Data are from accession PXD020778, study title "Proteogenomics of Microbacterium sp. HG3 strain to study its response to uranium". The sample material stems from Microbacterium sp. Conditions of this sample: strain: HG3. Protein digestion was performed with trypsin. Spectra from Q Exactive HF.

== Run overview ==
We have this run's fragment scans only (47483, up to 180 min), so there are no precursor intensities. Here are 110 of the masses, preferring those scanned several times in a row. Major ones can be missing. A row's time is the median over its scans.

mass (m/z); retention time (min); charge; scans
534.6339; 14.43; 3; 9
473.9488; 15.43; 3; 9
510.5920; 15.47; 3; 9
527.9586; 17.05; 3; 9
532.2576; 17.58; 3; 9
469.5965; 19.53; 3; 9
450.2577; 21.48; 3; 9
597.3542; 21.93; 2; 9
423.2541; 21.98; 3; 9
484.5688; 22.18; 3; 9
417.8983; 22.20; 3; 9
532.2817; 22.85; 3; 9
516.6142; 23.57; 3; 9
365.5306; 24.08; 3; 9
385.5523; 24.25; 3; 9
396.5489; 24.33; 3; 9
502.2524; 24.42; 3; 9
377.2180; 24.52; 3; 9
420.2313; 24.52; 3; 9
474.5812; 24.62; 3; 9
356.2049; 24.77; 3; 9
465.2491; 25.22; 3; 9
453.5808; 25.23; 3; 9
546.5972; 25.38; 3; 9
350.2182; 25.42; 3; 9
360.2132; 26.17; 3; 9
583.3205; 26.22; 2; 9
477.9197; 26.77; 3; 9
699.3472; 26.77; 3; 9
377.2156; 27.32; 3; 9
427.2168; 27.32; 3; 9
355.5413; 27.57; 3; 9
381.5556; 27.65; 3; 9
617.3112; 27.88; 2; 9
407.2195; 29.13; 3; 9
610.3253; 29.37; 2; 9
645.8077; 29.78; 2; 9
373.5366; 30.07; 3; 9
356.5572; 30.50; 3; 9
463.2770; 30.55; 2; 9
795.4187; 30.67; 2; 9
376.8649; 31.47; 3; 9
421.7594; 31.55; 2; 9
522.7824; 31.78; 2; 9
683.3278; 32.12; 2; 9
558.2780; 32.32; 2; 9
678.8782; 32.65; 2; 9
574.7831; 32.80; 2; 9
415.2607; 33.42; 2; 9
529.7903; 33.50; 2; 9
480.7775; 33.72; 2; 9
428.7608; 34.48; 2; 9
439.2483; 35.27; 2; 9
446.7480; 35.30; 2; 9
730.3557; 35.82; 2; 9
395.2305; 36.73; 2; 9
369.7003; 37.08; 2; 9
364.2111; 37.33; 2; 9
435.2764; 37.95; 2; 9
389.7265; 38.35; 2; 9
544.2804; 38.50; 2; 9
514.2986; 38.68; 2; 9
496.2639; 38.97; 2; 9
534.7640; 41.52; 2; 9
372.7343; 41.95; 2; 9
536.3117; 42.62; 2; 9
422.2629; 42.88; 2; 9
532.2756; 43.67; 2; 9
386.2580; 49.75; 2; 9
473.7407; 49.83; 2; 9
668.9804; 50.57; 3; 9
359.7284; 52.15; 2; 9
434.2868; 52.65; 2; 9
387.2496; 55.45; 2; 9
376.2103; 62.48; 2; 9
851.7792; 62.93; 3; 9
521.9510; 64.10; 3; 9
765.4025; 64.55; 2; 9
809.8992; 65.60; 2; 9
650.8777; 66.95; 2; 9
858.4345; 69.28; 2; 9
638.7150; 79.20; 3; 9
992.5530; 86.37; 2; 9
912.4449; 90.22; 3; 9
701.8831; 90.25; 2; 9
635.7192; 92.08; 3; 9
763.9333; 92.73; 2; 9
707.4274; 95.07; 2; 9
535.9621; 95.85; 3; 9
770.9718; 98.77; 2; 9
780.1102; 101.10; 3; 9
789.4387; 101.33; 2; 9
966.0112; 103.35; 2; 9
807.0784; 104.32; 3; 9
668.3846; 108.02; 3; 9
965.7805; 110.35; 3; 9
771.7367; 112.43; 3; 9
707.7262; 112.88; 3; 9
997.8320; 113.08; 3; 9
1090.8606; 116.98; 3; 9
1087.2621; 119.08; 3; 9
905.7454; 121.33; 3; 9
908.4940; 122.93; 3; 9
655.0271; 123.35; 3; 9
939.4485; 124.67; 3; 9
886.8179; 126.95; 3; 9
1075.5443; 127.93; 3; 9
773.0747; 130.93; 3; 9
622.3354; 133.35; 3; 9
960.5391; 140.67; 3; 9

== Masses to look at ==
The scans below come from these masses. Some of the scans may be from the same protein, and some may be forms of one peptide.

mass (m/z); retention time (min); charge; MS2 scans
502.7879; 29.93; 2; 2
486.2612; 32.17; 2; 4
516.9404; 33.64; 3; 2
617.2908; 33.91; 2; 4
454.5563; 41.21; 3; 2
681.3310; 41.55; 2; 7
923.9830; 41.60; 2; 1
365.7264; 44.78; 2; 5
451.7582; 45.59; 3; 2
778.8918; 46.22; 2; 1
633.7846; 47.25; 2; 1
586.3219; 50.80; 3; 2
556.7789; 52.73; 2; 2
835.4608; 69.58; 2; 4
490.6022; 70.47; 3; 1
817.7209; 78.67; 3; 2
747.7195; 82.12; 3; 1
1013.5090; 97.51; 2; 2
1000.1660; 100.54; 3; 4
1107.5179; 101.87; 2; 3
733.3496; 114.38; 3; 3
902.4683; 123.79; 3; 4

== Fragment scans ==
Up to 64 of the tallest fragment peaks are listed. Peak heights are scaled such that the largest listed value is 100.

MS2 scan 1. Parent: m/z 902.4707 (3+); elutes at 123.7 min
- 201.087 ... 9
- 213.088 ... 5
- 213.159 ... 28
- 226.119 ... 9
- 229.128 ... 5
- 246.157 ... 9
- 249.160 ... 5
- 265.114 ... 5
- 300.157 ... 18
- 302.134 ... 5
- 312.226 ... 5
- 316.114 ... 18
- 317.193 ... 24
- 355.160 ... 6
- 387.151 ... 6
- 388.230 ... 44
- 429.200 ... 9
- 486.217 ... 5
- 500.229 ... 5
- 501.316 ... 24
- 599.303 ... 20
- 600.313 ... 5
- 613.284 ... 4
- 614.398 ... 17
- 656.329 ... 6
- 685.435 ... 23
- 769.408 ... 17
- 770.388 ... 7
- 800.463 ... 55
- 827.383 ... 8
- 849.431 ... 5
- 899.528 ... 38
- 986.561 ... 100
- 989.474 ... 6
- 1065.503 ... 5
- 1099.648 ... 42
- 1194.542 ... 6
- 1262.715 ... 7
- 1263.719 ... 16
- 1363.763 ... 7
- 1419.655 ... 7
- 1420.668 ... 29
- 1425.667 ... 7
Peak annotations:
246.157	y2 +AR
317.193	y3 +A
388.230	y4 +A
501.316	y5 +L
614.398	y6 +L
685.435	y7 +A
800.463	y8 +D
899.528	y9 +V
986.561	y10 +S
1099.648	y11 +L
1262.715	y12 +Y
1363.763	y13 +T
300.157	b3 +LAD
429.200	b4 +E
500.229	b5 +A
599.303	b6 +V
656.329	b7 +G
769.408	b8 +L
229.128	y2-NH3
1425.667	b16-H2O
201.087	int EA
302.134	int AET
316.114	int ADE
387.151	int ADEA
Assignment: LADEAVGLGGSTAAETYLSVDALLAAAR [confident]

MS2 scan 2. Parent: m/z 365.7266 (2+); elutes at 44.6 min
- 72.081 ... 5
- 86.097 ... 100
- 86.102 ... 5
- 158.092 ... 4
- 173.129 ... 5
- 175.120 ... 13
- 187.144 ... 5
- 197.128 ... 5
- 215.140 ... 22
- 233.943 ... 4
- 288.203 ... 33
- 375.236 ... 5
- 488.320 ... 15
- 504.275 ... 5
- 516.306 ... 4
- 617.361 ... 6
Peak annotations:
516.306	y5
617.361	y6 +T
215.140	b2 +LT
197.128	b2-H2O
187.144	a2
72.081	imm. V
86.097	imm. L/I
Assignment: LTAAVQK [fairly confident]
Protein: UPF0182 protein F6W70_05645 (F6W70_05645, A0AAD3ZZE3, Microbacterium maritypicum)

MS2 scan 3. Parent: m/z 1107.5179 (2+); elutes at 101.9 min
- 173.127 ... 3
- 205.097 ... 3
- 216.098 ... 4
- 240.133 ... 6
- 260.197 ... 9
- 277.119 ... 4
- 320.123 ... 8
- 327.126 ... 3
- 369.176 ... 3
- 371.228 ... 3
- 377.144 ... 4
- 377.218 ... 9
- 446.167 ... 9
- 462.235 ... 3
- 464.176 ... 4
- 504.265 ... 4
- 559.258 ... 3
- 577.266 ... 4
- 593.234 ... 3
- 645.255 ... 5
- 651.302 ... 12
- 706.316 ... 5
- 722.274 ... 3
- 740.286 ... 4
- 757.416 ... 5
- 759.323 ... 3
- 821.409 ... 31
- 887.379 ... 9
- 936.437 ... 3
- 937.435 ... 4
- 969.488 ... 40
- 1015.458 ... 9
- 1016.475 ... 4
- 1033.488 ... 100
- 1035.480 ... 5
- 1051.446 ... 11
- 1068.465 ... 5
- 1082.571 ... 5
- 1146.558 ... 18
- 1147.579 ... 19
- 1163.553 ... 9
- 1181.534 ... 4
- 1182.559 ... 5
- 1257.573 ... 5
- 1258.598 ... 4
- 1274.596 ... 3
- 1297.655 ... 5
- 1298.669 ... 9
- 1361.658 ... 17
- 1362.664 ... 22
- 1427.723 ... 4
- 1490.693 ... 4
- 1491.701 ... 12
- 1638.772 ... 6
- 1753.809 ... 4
Peak annotations:
260.197	y2 +LK
504.265	y4 +DE
651.302	y5 +M(ox)
821.409	y7 +GL
936.437	y8 +D
1033.488	y9 +P
1146.558	y10 +L
1361.658	y12 +SQ
1490.693	y13 +E
462.235	b5
577.266	b6 +D
1068.465	b10
1181.534	b11 +L
371.228	y3-H2O
969.488	y9-CH4SO
1082.571	y10-CH4SO
1297.655	y12-CH4SO
240.133	b3-H2O
559.258	b6-H2O
706.316	b7-H2O
1051.446	b10-NH3
1163.553	b11-H2O
173.127	a2
205.097	int GF
216.098	int SQ
277.119	int FE
320.123	int FGD
377.144	int GFGD
645.255	int PDGLM(ox)D
937.435	y8 isotope
1362.664	y12 isotope
Assignment: LSGFGDFESQLPDGLM(ox)DELK [confident]

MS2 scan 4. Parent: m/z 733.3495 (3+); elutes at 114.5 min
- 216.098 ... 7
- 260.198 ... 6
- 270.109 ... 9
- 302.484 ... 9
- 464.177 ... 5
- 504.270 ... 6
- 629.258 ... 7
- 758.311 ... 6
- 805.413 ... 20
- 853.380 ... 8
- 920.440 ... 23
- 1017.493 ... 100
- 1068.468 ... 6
Relative to scan 3, the neutral mass is about 15.99 Da lighter. Shared peaks include that scan's b10, y2 and y4. Moved by the same mass: scan 3's y7 to 805.413, y8 to 920.440, y9 to 1017.493.
Peak annotations:
260.198	y2 +LK
504.270	y4 +DE
805.413	y7 +GLM
920.440	y8 +D
1017.493	y9 +P
853.380	b8
1068.468	b10 +SQ
216.098	int SQ
270.109	int PDG
629.258	int PDGLMD
Assignment: LSGFGDFESQLPDGLMDELK [fairly confident]

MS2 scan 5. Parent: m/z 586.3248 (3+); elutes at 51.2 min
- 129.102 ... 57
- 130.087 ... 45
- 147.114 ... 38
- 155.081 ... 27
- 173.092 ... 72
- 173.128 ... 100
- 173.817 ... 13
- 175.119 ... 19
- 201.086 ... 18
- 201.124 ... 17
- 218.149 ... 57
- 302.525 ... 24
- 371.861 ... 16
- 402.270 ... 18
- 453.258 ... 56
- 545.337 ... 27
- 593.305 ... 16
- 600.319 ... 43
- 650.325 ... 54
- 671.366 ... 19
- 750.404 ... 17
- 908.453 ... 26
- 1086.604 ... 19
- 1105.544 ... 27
Peak annotations:
147.114	y1 +K
218.149	y2 +A
402.270	y4 +AL
1086.604	y10
453.258	b4
600.319	b5 +F
671.366	b6 +A
1105.544	b10
129.102	y1-H2O
130.087	y1-NH3
201.124	y2-NH3
173.092	int EA-CO
201.086	int EA
Assignment: RAPQFASFEAHIALAK [fairly confident]

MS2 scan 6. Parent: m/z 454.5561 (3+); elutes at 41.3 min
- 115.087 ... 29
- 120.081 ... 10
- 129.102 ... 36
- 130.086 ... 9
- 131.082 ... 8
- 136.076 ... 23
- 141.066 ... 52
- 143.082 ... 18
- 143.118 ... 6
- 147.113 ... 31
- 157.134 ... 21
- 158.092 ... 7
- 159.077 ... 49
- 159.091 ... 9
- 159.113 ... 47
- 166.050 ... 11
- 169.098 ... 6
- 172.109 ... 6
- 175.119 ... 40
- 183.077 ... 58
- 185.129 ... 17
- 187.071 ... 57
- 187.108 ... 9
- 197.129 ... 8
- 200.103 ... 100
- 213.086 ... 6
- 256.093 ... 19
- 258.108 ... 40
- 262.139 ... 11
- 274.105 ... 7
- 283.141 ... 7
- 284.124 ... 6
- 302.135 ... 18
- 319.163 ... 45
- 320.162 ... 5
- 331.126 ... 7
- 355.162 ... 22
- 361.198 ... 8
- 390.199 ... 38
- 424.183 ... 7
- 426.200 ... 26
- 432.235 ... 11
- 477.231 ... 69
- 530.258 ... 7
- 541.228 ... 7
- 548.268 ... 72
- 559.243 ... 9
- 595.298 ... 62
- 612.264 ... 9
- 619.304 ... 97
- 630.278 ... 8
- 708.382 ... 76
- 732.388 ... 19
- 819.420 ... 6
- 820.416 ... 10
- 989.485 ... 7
Peak annotations:
147.113	y1 +K
262.139	y2 +D
319.163	y3 +G
390.199	y4 +A
477.231	y5 +S
548.268	y6 +A
619.304	y7 +A
732.388	y8 +L
989.485	y11 +DAA
187.071	b2 +AD
274.105	b3 +S
559.243	b6 +VDA
630.278	b7 +A
129.102	y1-H2O
130.086	y1-NH3
302.135	y3-NH3
530.258	y6-H2O
256.093	b3-H2O
355.162	b4-H2O
541.228	b6-H2O
612.264	b7-H2O
159.077	a2
115.087	int AA-CO
143.082	int AA
157.134	int AL-CO
159.113	int SV-CO
169.098	int SV-H2O
185.129	int AL
187.108	int SV
258.108	int DAA
331.126	int SAGD
Assignment: ADSVDAALAASAGDK [confident]

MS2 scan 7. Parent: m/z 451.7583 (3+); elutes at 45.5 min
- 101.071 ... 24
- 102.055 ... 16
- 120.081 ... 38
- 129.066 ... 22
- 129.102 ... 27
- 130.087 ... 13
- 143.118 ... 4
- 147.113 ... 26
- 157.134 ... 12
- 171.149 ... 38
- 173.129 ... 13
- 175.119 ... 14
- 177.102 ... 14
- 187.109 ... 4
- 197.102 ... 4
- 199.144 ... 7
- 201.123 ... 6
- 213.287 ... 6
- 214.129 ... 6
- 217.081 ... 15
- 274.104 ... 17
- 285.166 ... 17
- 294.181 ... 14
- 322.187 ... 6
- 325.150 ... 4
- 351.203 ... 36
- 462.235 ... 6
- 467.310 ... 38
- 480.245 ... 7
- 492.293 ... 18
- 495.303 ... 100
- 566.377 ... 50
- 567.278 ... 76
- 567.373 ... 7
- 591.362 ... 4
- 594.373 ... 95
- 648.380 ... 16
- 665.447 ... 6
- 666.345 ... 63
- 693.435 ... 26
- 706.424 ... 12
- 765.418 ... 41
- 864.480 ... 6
Peak annotations: -
Assignment: not identified

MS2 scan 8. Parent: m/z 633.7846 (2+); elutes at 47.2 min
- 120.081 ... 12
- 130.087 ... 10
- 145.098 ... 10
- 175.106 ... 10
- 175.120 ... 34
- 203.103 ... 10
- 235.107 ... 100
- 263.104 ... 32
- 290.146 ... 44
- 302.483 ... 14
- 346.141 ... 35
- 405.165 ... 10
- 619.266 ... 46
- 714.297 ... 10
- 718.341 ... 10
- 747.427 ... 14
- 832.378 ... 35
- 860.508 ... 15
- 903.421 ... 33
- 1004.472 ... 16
Peak annotations:
175.120	y1 +R
290.146	y2 +D
619.266	y5 +DVD
718.341	y6 +V
832.378	y7 +N
903.421	y8 +A
1004.472	y9 +T
263.104	b2 +DF
346.141	b3-H2O
235.107	a2
120.081	imm. F
Assignment: DFTANVDVDDR [confident]

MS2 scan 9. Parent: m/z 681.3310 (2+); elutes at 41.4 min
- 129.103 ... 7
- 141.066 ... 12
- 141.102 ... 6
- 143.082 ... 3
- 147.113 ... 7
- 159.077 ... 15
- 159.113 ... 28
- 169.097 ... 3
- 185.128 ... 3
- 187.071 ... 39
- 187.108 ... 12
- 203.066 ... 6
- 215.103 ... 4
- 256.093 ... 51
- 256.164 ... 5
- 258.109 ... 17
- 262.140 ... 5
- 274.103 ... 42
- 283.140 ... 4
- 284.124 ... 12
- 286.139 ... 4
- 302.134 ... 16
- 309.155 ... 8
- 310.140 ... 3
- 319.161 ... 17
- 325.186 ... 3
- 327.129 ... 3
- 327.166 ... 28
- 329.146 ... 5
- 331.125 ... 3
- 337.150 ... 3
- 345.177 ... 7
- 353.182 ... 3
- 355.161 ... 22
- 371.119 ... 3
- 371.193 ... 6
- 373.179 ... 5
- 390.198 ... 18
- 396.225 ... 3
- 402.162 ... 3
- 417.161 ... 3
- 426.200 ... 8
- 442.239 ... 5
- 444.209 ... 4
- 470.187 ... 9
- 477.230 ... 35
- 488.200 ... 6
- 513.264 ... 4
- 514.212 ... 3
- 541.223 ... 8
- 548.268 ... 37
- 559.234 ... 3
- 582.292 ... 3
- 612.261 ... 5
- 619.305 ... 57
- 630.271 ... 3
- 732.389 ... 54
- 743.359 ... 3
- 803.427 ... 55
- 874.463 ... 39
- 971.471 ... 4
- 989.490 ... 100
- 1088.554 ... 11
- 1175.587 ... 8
The same neutral mass as scan 6, at another charge and at about the same time. Shared peaks include scan 6's y2, y3, y4, y5, y6, y7, y8 and y11.
Peak annotations:
147.113	y1 +K
262.140	y2 +D
319.161	y3 +G
390.198	y4 +A
477.230	y5 +S
548.268	y6 +A
619.305	y7 +A
732.389	y8 +L
803.427	y9 +A
874.463	y10 +A
989.490	y11 +D
1088.554	y12 +V
1175.587	y13 +S
187.071	b2 +AD
274.103	b3 +S
488.200	b5 +VD
559.234	b6 +A
630.271	b7 +A
743.359	b8 +L
129.103	y1-H2O
302.134	y3-NH3
971.471	y11-H2O
256.093	b3-H2O
355.161	b4-H2O
470.187	b5-H2O
541.223	b6-H2O
612.261	b7-H2O
159.077	a2
143.082	int AA
159.113	int SV-CO
169.097	int SV-H2O
185.128	int AL
187.108	int SV
203.066	int DS
215.103	int VD
256.164	int AAL
258.109	int DAA
286.139	int VDA
331.125	int SAGD
371.193	int DAAL
417.161	int DSVD
Assignment: ADSVDAALAASAGDK [confident]

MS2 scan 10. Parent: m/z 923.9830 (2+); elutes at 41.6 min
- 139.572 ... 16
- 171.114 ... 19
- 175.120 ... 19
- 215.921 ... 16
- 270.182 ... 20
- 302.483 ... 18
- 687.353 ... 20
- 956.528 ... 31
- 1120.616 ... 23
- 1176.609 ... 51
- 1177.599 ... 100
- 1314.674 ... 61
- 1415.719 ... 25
Peak annotations:
175.120	y1 +R
687.353	y7
956.528	y10 +GLV
1176.609	y12 +GY
171.114	b2 +VA
270.182	b3 +V
Assignment: VAVYTHGYGLVAAAGNQR [fairly confident]
Protein: UPF0182 protein F6W70_05645 (F6W70_05645, A0AAD3ZZE3, Microbacterium maritypicum)

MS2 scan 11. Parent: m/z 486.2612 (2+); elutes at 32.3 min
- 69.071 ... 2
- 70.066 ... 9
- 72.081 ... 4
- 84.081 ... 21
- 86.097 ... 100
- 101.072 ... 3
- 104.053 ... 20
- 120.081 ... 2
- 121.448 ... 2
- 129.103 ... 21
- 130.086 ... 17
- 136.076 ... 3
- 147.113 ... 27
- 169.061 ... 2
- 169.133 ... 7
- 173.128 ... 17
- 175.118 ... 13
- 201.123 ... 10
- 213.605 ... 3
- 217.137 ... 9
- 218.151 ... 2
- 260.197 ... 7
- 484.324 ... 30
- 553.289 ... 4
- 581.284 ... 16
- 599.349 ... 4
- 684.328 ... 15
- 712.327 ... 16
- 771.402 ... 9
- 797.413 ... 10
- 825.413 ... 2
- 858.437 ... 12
Peak annotations:
175.118	y1 +R
484.324	y4 +PLV
599.349	y5 +D
771.402	y7 +GD
858.437	y8 +S
201.123	b2 +LS
797.413	b8
173.128	a2
70.066	imm. P
72.081	imm. V
86.097	imm. L/I
Assignment: LSGDDPLVR [fairly confident]
Protein: Diaminopimelate epimerase (dapF, A0ACD4B236, Microbacterium maritypicum)

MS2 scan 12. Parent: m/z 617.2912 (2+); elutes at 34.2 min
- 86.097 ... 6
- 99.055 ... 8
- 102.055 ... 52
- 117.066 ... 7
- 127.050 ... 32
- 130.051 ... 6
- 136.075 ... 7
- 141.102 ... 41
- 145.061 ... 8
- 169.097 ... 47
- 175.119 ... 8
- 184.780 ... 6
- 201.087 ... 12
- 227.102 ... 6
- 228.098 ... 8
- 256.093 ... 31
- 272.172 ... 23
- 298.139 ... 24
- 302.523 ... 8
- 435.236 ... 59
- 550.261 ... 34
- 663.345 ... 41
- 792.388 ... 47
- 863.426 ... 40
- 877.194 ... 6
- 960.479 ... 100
Peak annotations:
175.119	y1 +R
272.172	y2 +P
435.236	y3 +Y
550.261	y4 +D
663.345	y5 +I
792.388	y6 +E
863.426	y7 +A
960.479	y8 +P
145.061	b2 +GS
127.050	b2-H2O
256.093	b3-H2O
117.066	a2
141.102	int PA-CO
169.097	int PA
201.087	int AE
227.102	int EP
298.139	int EPA
86.097	imm. L/I
102.055	imm. E
136.075	imm. Y
Assignment: GSEPAEIDYPR [confident]
Protein: UPF0182 protein F6W70_05645 (F6W70_05645, A0AAD3ZZE3, Microbacterium maritypicum)

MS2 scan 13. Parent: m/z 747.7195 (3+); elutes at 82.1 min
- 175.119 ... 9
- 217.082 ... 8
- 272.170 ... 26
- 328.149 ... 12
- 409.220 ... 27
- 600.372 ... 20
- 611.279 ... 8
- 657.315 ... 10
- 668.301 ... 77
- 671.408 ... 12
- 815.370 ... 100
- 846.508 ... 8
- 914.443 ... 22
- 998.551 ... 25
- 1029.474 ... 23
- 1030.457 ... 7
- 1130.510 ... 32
Peak annotations:
175.119	y1 +R
409.220	y3 +AY
611.279	y5 +SD
668.301	y6 +G
815.370	y7 +F
914.443	y8 +V
1029.474	y9 +D
1130.510	y10 +T
600.372	b6
671.408	b7 +A
998.551	b10 +PTE
217.082	int TD
328.149	int PTE
Assignment: SKLTGIAPTEITDVFGSDAYR [confident]
Protein: Methionine--tRNA ligase (metG, A0AAJ5V8S7, Microbacterium maritypicum)

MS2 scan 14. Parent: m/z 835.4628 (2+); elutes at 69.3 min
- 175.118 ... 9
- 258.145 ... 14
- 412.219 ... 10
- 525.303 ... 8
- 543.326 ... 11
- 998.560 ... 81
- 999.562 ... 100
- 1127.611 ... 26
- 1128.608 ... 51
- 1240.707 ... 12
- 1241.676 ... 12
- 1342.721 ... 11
Peak annotations:
175.118	y1 +R
543.326	y5
998.560	y10
1240.707	y12 +IE
258.145	b3 +SGL
1127.611	b12
412.219	b5-H2O
525.303	b6-H2O
999.562	y10 isotope
Assignment: SGLATIEPGSTLPIGTR [fairly confident]
Protein: Diaminopimelate epimerase (dapF, A0ACD4B236, Microbacterium maritypicum)

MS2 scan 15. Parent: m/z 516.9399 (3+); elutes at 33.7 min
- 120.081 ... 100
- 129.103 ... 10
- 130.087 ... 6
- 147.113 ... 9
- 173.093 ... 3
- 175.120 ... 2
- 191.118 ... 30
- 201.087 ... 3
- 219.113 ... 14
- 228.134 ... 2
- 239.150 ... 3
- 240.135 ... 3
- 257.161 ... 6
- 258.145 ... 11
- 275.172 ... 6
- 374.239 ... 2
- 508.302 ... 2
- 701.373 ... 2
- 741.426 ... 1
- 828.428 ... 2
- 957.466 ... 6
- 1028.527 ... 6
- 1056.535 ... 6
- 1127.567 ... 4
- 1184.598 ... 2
Peak annotations:
147.113	y1 +K
275.172	y2 +Q
374.239	y3 +V
508.302	y9++
701.373	y13++
219.113	b2 +FA
129.103	y1-H2O
130.087	y1-NH3
257.161	y2-H2O
258.145	y2-NH3
191.118	a2
173.093	int TA
201.087	int AE
228.134	int VQ
120.081	imm. F
Assignment: FAEADERLTAAVQK [fairly confident]
Protein: UPF0182 protein F6W70_05645 (F6W70_05645, A0AAD3ZZE3, Microbacterium maritypicum)

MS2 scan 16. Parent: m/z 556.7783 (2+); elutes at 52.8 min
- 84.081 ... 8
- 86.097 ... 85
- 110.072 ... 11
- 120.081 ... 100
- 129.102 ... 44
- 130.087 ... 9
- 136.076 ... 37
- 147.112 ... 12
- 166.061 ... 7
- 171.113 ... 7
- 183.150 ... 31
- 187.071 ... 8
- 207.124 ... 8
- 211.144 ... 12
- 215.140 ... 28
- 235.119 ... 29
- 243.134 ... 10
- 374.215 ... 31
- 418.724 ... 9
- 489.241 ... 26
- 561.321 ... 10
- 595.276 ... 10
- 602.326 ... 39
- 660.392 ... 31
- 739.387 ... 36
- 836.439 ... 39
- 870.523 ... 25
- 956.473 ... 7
Peak annotations:
374.215	y4
489.241	y5 +D
602.326	y6 +L
739.387	y7 +H
836.439	y8 +P
418.724	y8++
187.071	int DA
207.124	int PH-CO
235.119	int PH
86.097	imm. L/I
110.072	imm. H
120.081	imm. F
Assignment: (ac)-SFPHLDAAGR [confident]

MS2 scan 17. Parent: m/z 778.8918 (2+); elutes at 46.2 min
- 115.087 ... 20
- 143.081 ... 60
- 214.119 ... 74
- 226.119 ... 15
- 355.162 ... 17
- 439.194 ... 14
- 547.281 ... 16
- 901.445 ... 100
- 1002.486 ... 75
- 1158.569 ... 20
Peak annotations:
547.281	y4
901.445	y7 +PQE
1002.486	y8 +T
1158.569	y10 +GV
143.081	b2 +AA
214.119	b3 +A
439.194	b6-NH3
115.087	a2
226.119	int PQ
355.162	int PQE
Assignment: AAAANGVTPQEWVDK [fairly confident]
Protein: a variant or close relative of Methionine--tRNA ligase (metG, A0AAJ5V8S7, Microbacterium maritypicum)

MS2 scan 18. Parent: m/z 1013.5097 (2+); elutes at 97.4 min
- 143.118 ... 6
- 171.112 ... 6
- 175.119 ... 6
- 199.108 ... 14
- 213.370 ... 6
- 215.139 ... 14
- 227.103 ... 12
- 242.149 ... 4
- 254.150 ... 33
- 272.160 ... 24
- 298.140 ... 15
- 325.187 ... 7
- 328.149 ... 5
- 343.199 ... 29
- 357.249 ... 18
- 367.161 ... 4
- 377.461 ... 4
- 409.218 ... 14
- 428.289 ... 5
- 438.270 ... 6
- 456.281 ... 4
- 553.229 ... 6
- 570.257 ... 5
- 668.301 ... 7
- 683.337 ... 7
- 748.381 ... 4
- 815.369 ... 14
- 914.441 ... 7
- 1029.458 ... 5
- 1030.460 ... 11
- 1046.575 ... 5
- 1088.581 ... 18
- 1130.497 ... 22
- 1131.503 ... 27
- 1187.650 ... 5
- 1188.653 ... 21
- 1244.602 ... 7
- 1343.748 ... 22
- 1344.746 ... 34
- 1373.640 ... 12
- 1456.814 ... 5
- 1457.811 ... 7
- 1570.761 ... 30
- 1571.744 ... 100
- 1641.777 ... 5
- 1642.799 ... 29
Against scan 13, the neutral mass is about 215.13 Da lighter. Shared peaks include scan 13's y1, y3, y6, y7, y8 and y9. Shifted by that mass: scan 13's b7 to 456.281 (b5 here).
Peak annotations:
175.119	y1 +R
409.218	y3 +AY
668.301	y6 +GSD
815.369	y7 +F
914.441	y8 +V
1029.458	y9 +D
1641.777	y15
215.139	b2 +LT
272.160	b3 +G
456.281	b5 +IA
254.150	b3-H2O
438.270	b5-H2O
428.289	a5
242.149	int GIA
328.149	int PTE
343.199	int TGIA
Assignment: LTGIAPTEITDVFGSDAYR [confident]
Protein: Methionine--tRNA ligase (metG, A0AAJ5V8S7, Microbacterium maritypicum)
Another precursor seems to contribute: PEASANIGVVGLAVMGSNLAR, 2+, precursor 1013.54. Ions: b2 227.103, b3 298.140, b7 683.337, y7 748.381, y11 1088.581, y12 1187.650, y14 1343.748

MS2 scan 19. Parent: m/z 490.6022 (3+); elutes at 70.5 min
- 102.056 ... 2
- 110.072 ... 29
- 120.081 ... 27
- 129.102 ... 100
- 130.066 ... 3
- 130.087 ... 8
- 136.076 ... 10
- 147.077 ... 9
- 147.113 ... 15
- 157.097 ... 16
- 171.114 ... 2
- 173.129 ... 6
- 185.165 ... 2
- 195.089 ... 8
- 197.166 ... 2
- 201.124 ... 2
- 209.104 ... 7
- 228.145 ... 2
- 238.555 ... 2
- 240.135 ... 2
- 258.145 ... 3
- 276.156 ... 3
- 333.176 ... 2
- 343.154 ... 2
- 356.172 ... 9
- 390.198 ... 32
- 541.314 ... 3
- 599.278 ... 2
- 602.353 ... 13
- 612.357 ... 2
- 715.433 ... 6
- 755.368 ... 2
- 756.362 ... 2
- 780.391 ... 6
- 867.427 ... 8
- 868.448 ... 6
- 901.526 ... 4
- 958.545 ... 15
Peak annotations:
147.113	y1 +K
276.156	y2 +E
333.176	y3 +G
390.198	y4 +G
602.353	y6 +LV
715.433	y7 +L
901.526	y8 +W
958.545	y9 +G
157.097	b2 +GV
755.368	b7
868.448	b8 +L
130.087	y1-NH3
258.145	y2-H2O
130.066	y2-NH3++
129.102	a2
195.089	int HG
209.104	int AH
356.172	int FAH
102.056	imm. E
110.072	imm. H
120.081	imm. F
Assignment: GVFAHGWLLVGGEK [confident]
Protein: Methionine--tRNA ligase (metG, A0AAJ5V8S7, Microbacterium maritypicum)

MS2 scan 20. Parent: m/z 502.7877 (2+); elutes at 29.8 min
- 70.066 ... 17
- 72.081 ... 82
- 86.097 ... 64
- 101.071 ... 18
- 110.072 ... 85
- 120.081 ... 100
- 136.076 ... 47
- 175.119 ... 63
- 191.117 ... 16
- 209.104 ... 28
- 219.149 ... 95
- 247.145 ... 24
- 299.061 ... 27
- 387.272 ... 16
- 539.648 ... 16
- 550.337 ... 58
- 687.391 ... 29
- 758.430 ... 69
Peak annotations:
175.119	y1 +R
387.272	y3 +LV
550.337	y4 +Y
687.391	y5 +H
758.430	y6 +A
247.145	b2 +VF
219.149	a2
209.104	int AH
72.081	imm. V
86.097	imm. L/I
110.072	imm. H
120.081	imm. F
136.076	imm. Y
Assignment: VFAHYLVR [confident]
Protein: Diaminopimelate epimerase (dapF, A0ACD4B236, Microbacterium maritypicum)

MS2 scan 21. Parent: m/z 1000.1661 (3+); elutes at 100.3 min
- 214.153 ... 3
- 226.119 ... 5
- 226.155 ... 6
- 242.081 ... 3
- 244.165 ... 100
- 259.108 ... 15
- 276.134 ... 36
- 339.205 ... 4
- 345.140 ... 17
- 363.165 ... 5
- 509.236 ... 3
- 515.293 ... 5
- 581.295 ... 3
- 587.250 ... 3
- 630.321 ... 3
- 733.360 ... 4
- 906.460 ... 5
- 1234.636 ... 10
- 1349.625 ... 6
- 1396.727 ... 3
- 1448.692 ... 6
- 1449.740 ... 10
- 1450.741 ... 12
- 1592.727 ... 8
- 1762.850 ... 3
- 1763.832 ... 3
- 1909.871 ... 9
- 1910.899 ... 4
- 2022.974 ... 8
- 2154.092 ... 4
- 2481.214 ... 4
Peak annotations:
244.165	y2 +PK
515.293	y4 +RD
630.321	y5 +D
906.460	y7 +LY
1234.636	y10 +SQI
1592.727	y13 +NED
276.134	b2 +FQ
363.165	b3 +S
733.360	b6 +EQI
226.155	y2-H2O
259.108	b2-NH3
345.140	int QSE
Assignment: FQSEQILFSNLVNEDSQILYDRDPK [fairly confident]
Protein: UPF0182 protein F6W70_05645 (F6W70_05645, A0AAD3ZZE3, Microbacterium maritypicum)

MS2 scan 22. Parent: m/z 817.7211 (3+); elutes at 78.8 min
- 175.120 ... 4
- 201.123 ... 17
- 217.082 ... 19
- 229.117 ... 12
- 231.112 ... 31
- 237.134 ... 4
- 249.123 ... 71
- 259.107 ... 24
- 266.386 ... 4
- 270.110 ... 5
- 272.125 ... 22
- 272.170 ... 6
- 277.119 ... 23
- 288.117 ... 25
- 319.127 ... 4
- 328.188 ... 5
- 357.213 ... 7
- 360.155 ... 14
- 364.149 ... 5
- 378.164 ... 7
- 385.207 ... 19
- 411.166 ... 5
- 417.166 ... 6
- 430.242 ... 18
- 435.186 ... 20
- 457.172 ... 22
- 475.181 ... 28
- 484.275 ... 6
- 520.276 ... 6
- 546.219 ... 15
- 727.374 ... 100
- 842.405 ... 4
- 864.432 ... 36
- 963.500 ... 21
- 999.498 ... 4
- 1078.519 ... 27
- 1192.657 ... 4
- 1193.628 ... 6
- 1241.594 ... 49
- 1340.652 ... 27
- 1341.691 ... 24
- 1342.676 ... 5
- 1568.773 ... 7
Peak annotations:
175.120	y1 +R
272.170	y2 +P
430.242	y4 +GT
727.374	y7 +PAE
864.432	y8 +H
963.500	y9 +V
1078.519	y10 +D
1241.594	y11 +Y
1340.652	y12 +V
1568.773	y14 +DI
277.119	b2 +EF
378.164	b3 +T
259.107	b2-H2O
360.155	b3-H2O
475.181	b4-H2O
546.219	b5-H2O
249.123	a2
201.123	int DI-CO
217.082	int TD
229.117	int DI
237.134	int VH
270.110	int TDA-H2O
272.125	int GVD
288.117	int TDA
328.188	int VDI
364.149	int FTD
385.207	int GVDI
435.186	int FTDA
Assignment: EFTDAYGVDIVYDVHPAEGTPR [confident]

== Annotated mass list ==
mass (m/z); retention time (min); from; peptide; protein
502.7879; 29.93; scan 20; VFAHYLVR; dapF
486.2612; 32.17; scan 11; LSGDDPLVR; dapF
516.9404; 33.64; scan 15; FAEADERLTAAVQK; UPF0182 protein F6W70_05645 (A0AAD3ZZE3)
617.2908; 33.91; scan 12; GSEPAEIDYPR; UPF0182 protein F6W70_05645 (A0AAD3ZZE3)
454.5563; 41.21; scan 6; ADSVDAALAASAGDK; -
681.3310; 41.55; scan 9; ADSVDAALAASAGDK; -
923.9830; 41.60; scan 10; VAVYTHGYGLVAAAGNQR; UPF0182 protein F6W70_05645 (A0AAD3ZZE3)
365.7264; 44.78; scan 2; LTAAVQK; UPF0182 protein F6W70_05645 (A0AAD3ZZE3)
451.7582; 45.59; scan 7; unknown; -
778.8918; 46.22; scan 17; AAAANGVTPQEWVDK; a variant or close relative of metG
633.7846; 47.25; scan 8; DFTANVDVDDR; -
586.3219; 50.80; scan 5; RAPQFASFEAHIALAK; -
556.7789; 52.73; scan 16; (ac)-SFPHLDAAGR; -
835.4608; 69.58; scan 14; SGLATIEPGSTLPIGTR; dapF
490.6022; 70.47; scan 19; GVFAHGWLLVGGEK; metG
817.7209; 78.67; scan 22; EFTDAYGVDIVYDVHPAEGTPR; -
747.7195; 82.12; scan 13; SKLTGIAPTEITDVFGSDAYR; metG
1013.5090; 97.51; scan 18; LTGIAPTEITDVFGSDAYR; metG
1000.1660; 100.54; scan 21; FQSEQILFSNLVNEDSQILYDRDPK; UPF0182 protein F6W70_05645 (A0AAD3ZZE3)
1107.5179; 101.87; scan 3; LSGFGDFESQLPDGLM(ox)DELK; -
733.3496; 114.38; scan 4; LSGFGDFESQLPDGLMDELK; -
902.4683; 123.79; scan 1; LADEAVGLGGSTAAETYLSVDALLAAAR; -

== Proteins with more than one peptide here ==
- Scans 2, 10, 12, 15 and 21: 5 peptides of UPF0182 protein F6W70_05645 (F6W70_05645, A0AAD3ZZE3, Microbacterium maritypicum). These scans cover residues 427-444, 490-500, 533-557 and 947-960 of its 970 residues.
- Scans 11, 14 and 20: 3 peptides of Diaminopimelate epimerase (dapF, A0ACD4B236, Microbacterium maritypicum). These scans cover residues 91-115 and 137-145 of its 290 residues.
- Scans 13, 17, 18 and 19: 4 peptides of Methionine--tRNA ligase (metG, A0AAJ5V8S7, Microbacterium maritypicum) or of its close relatives.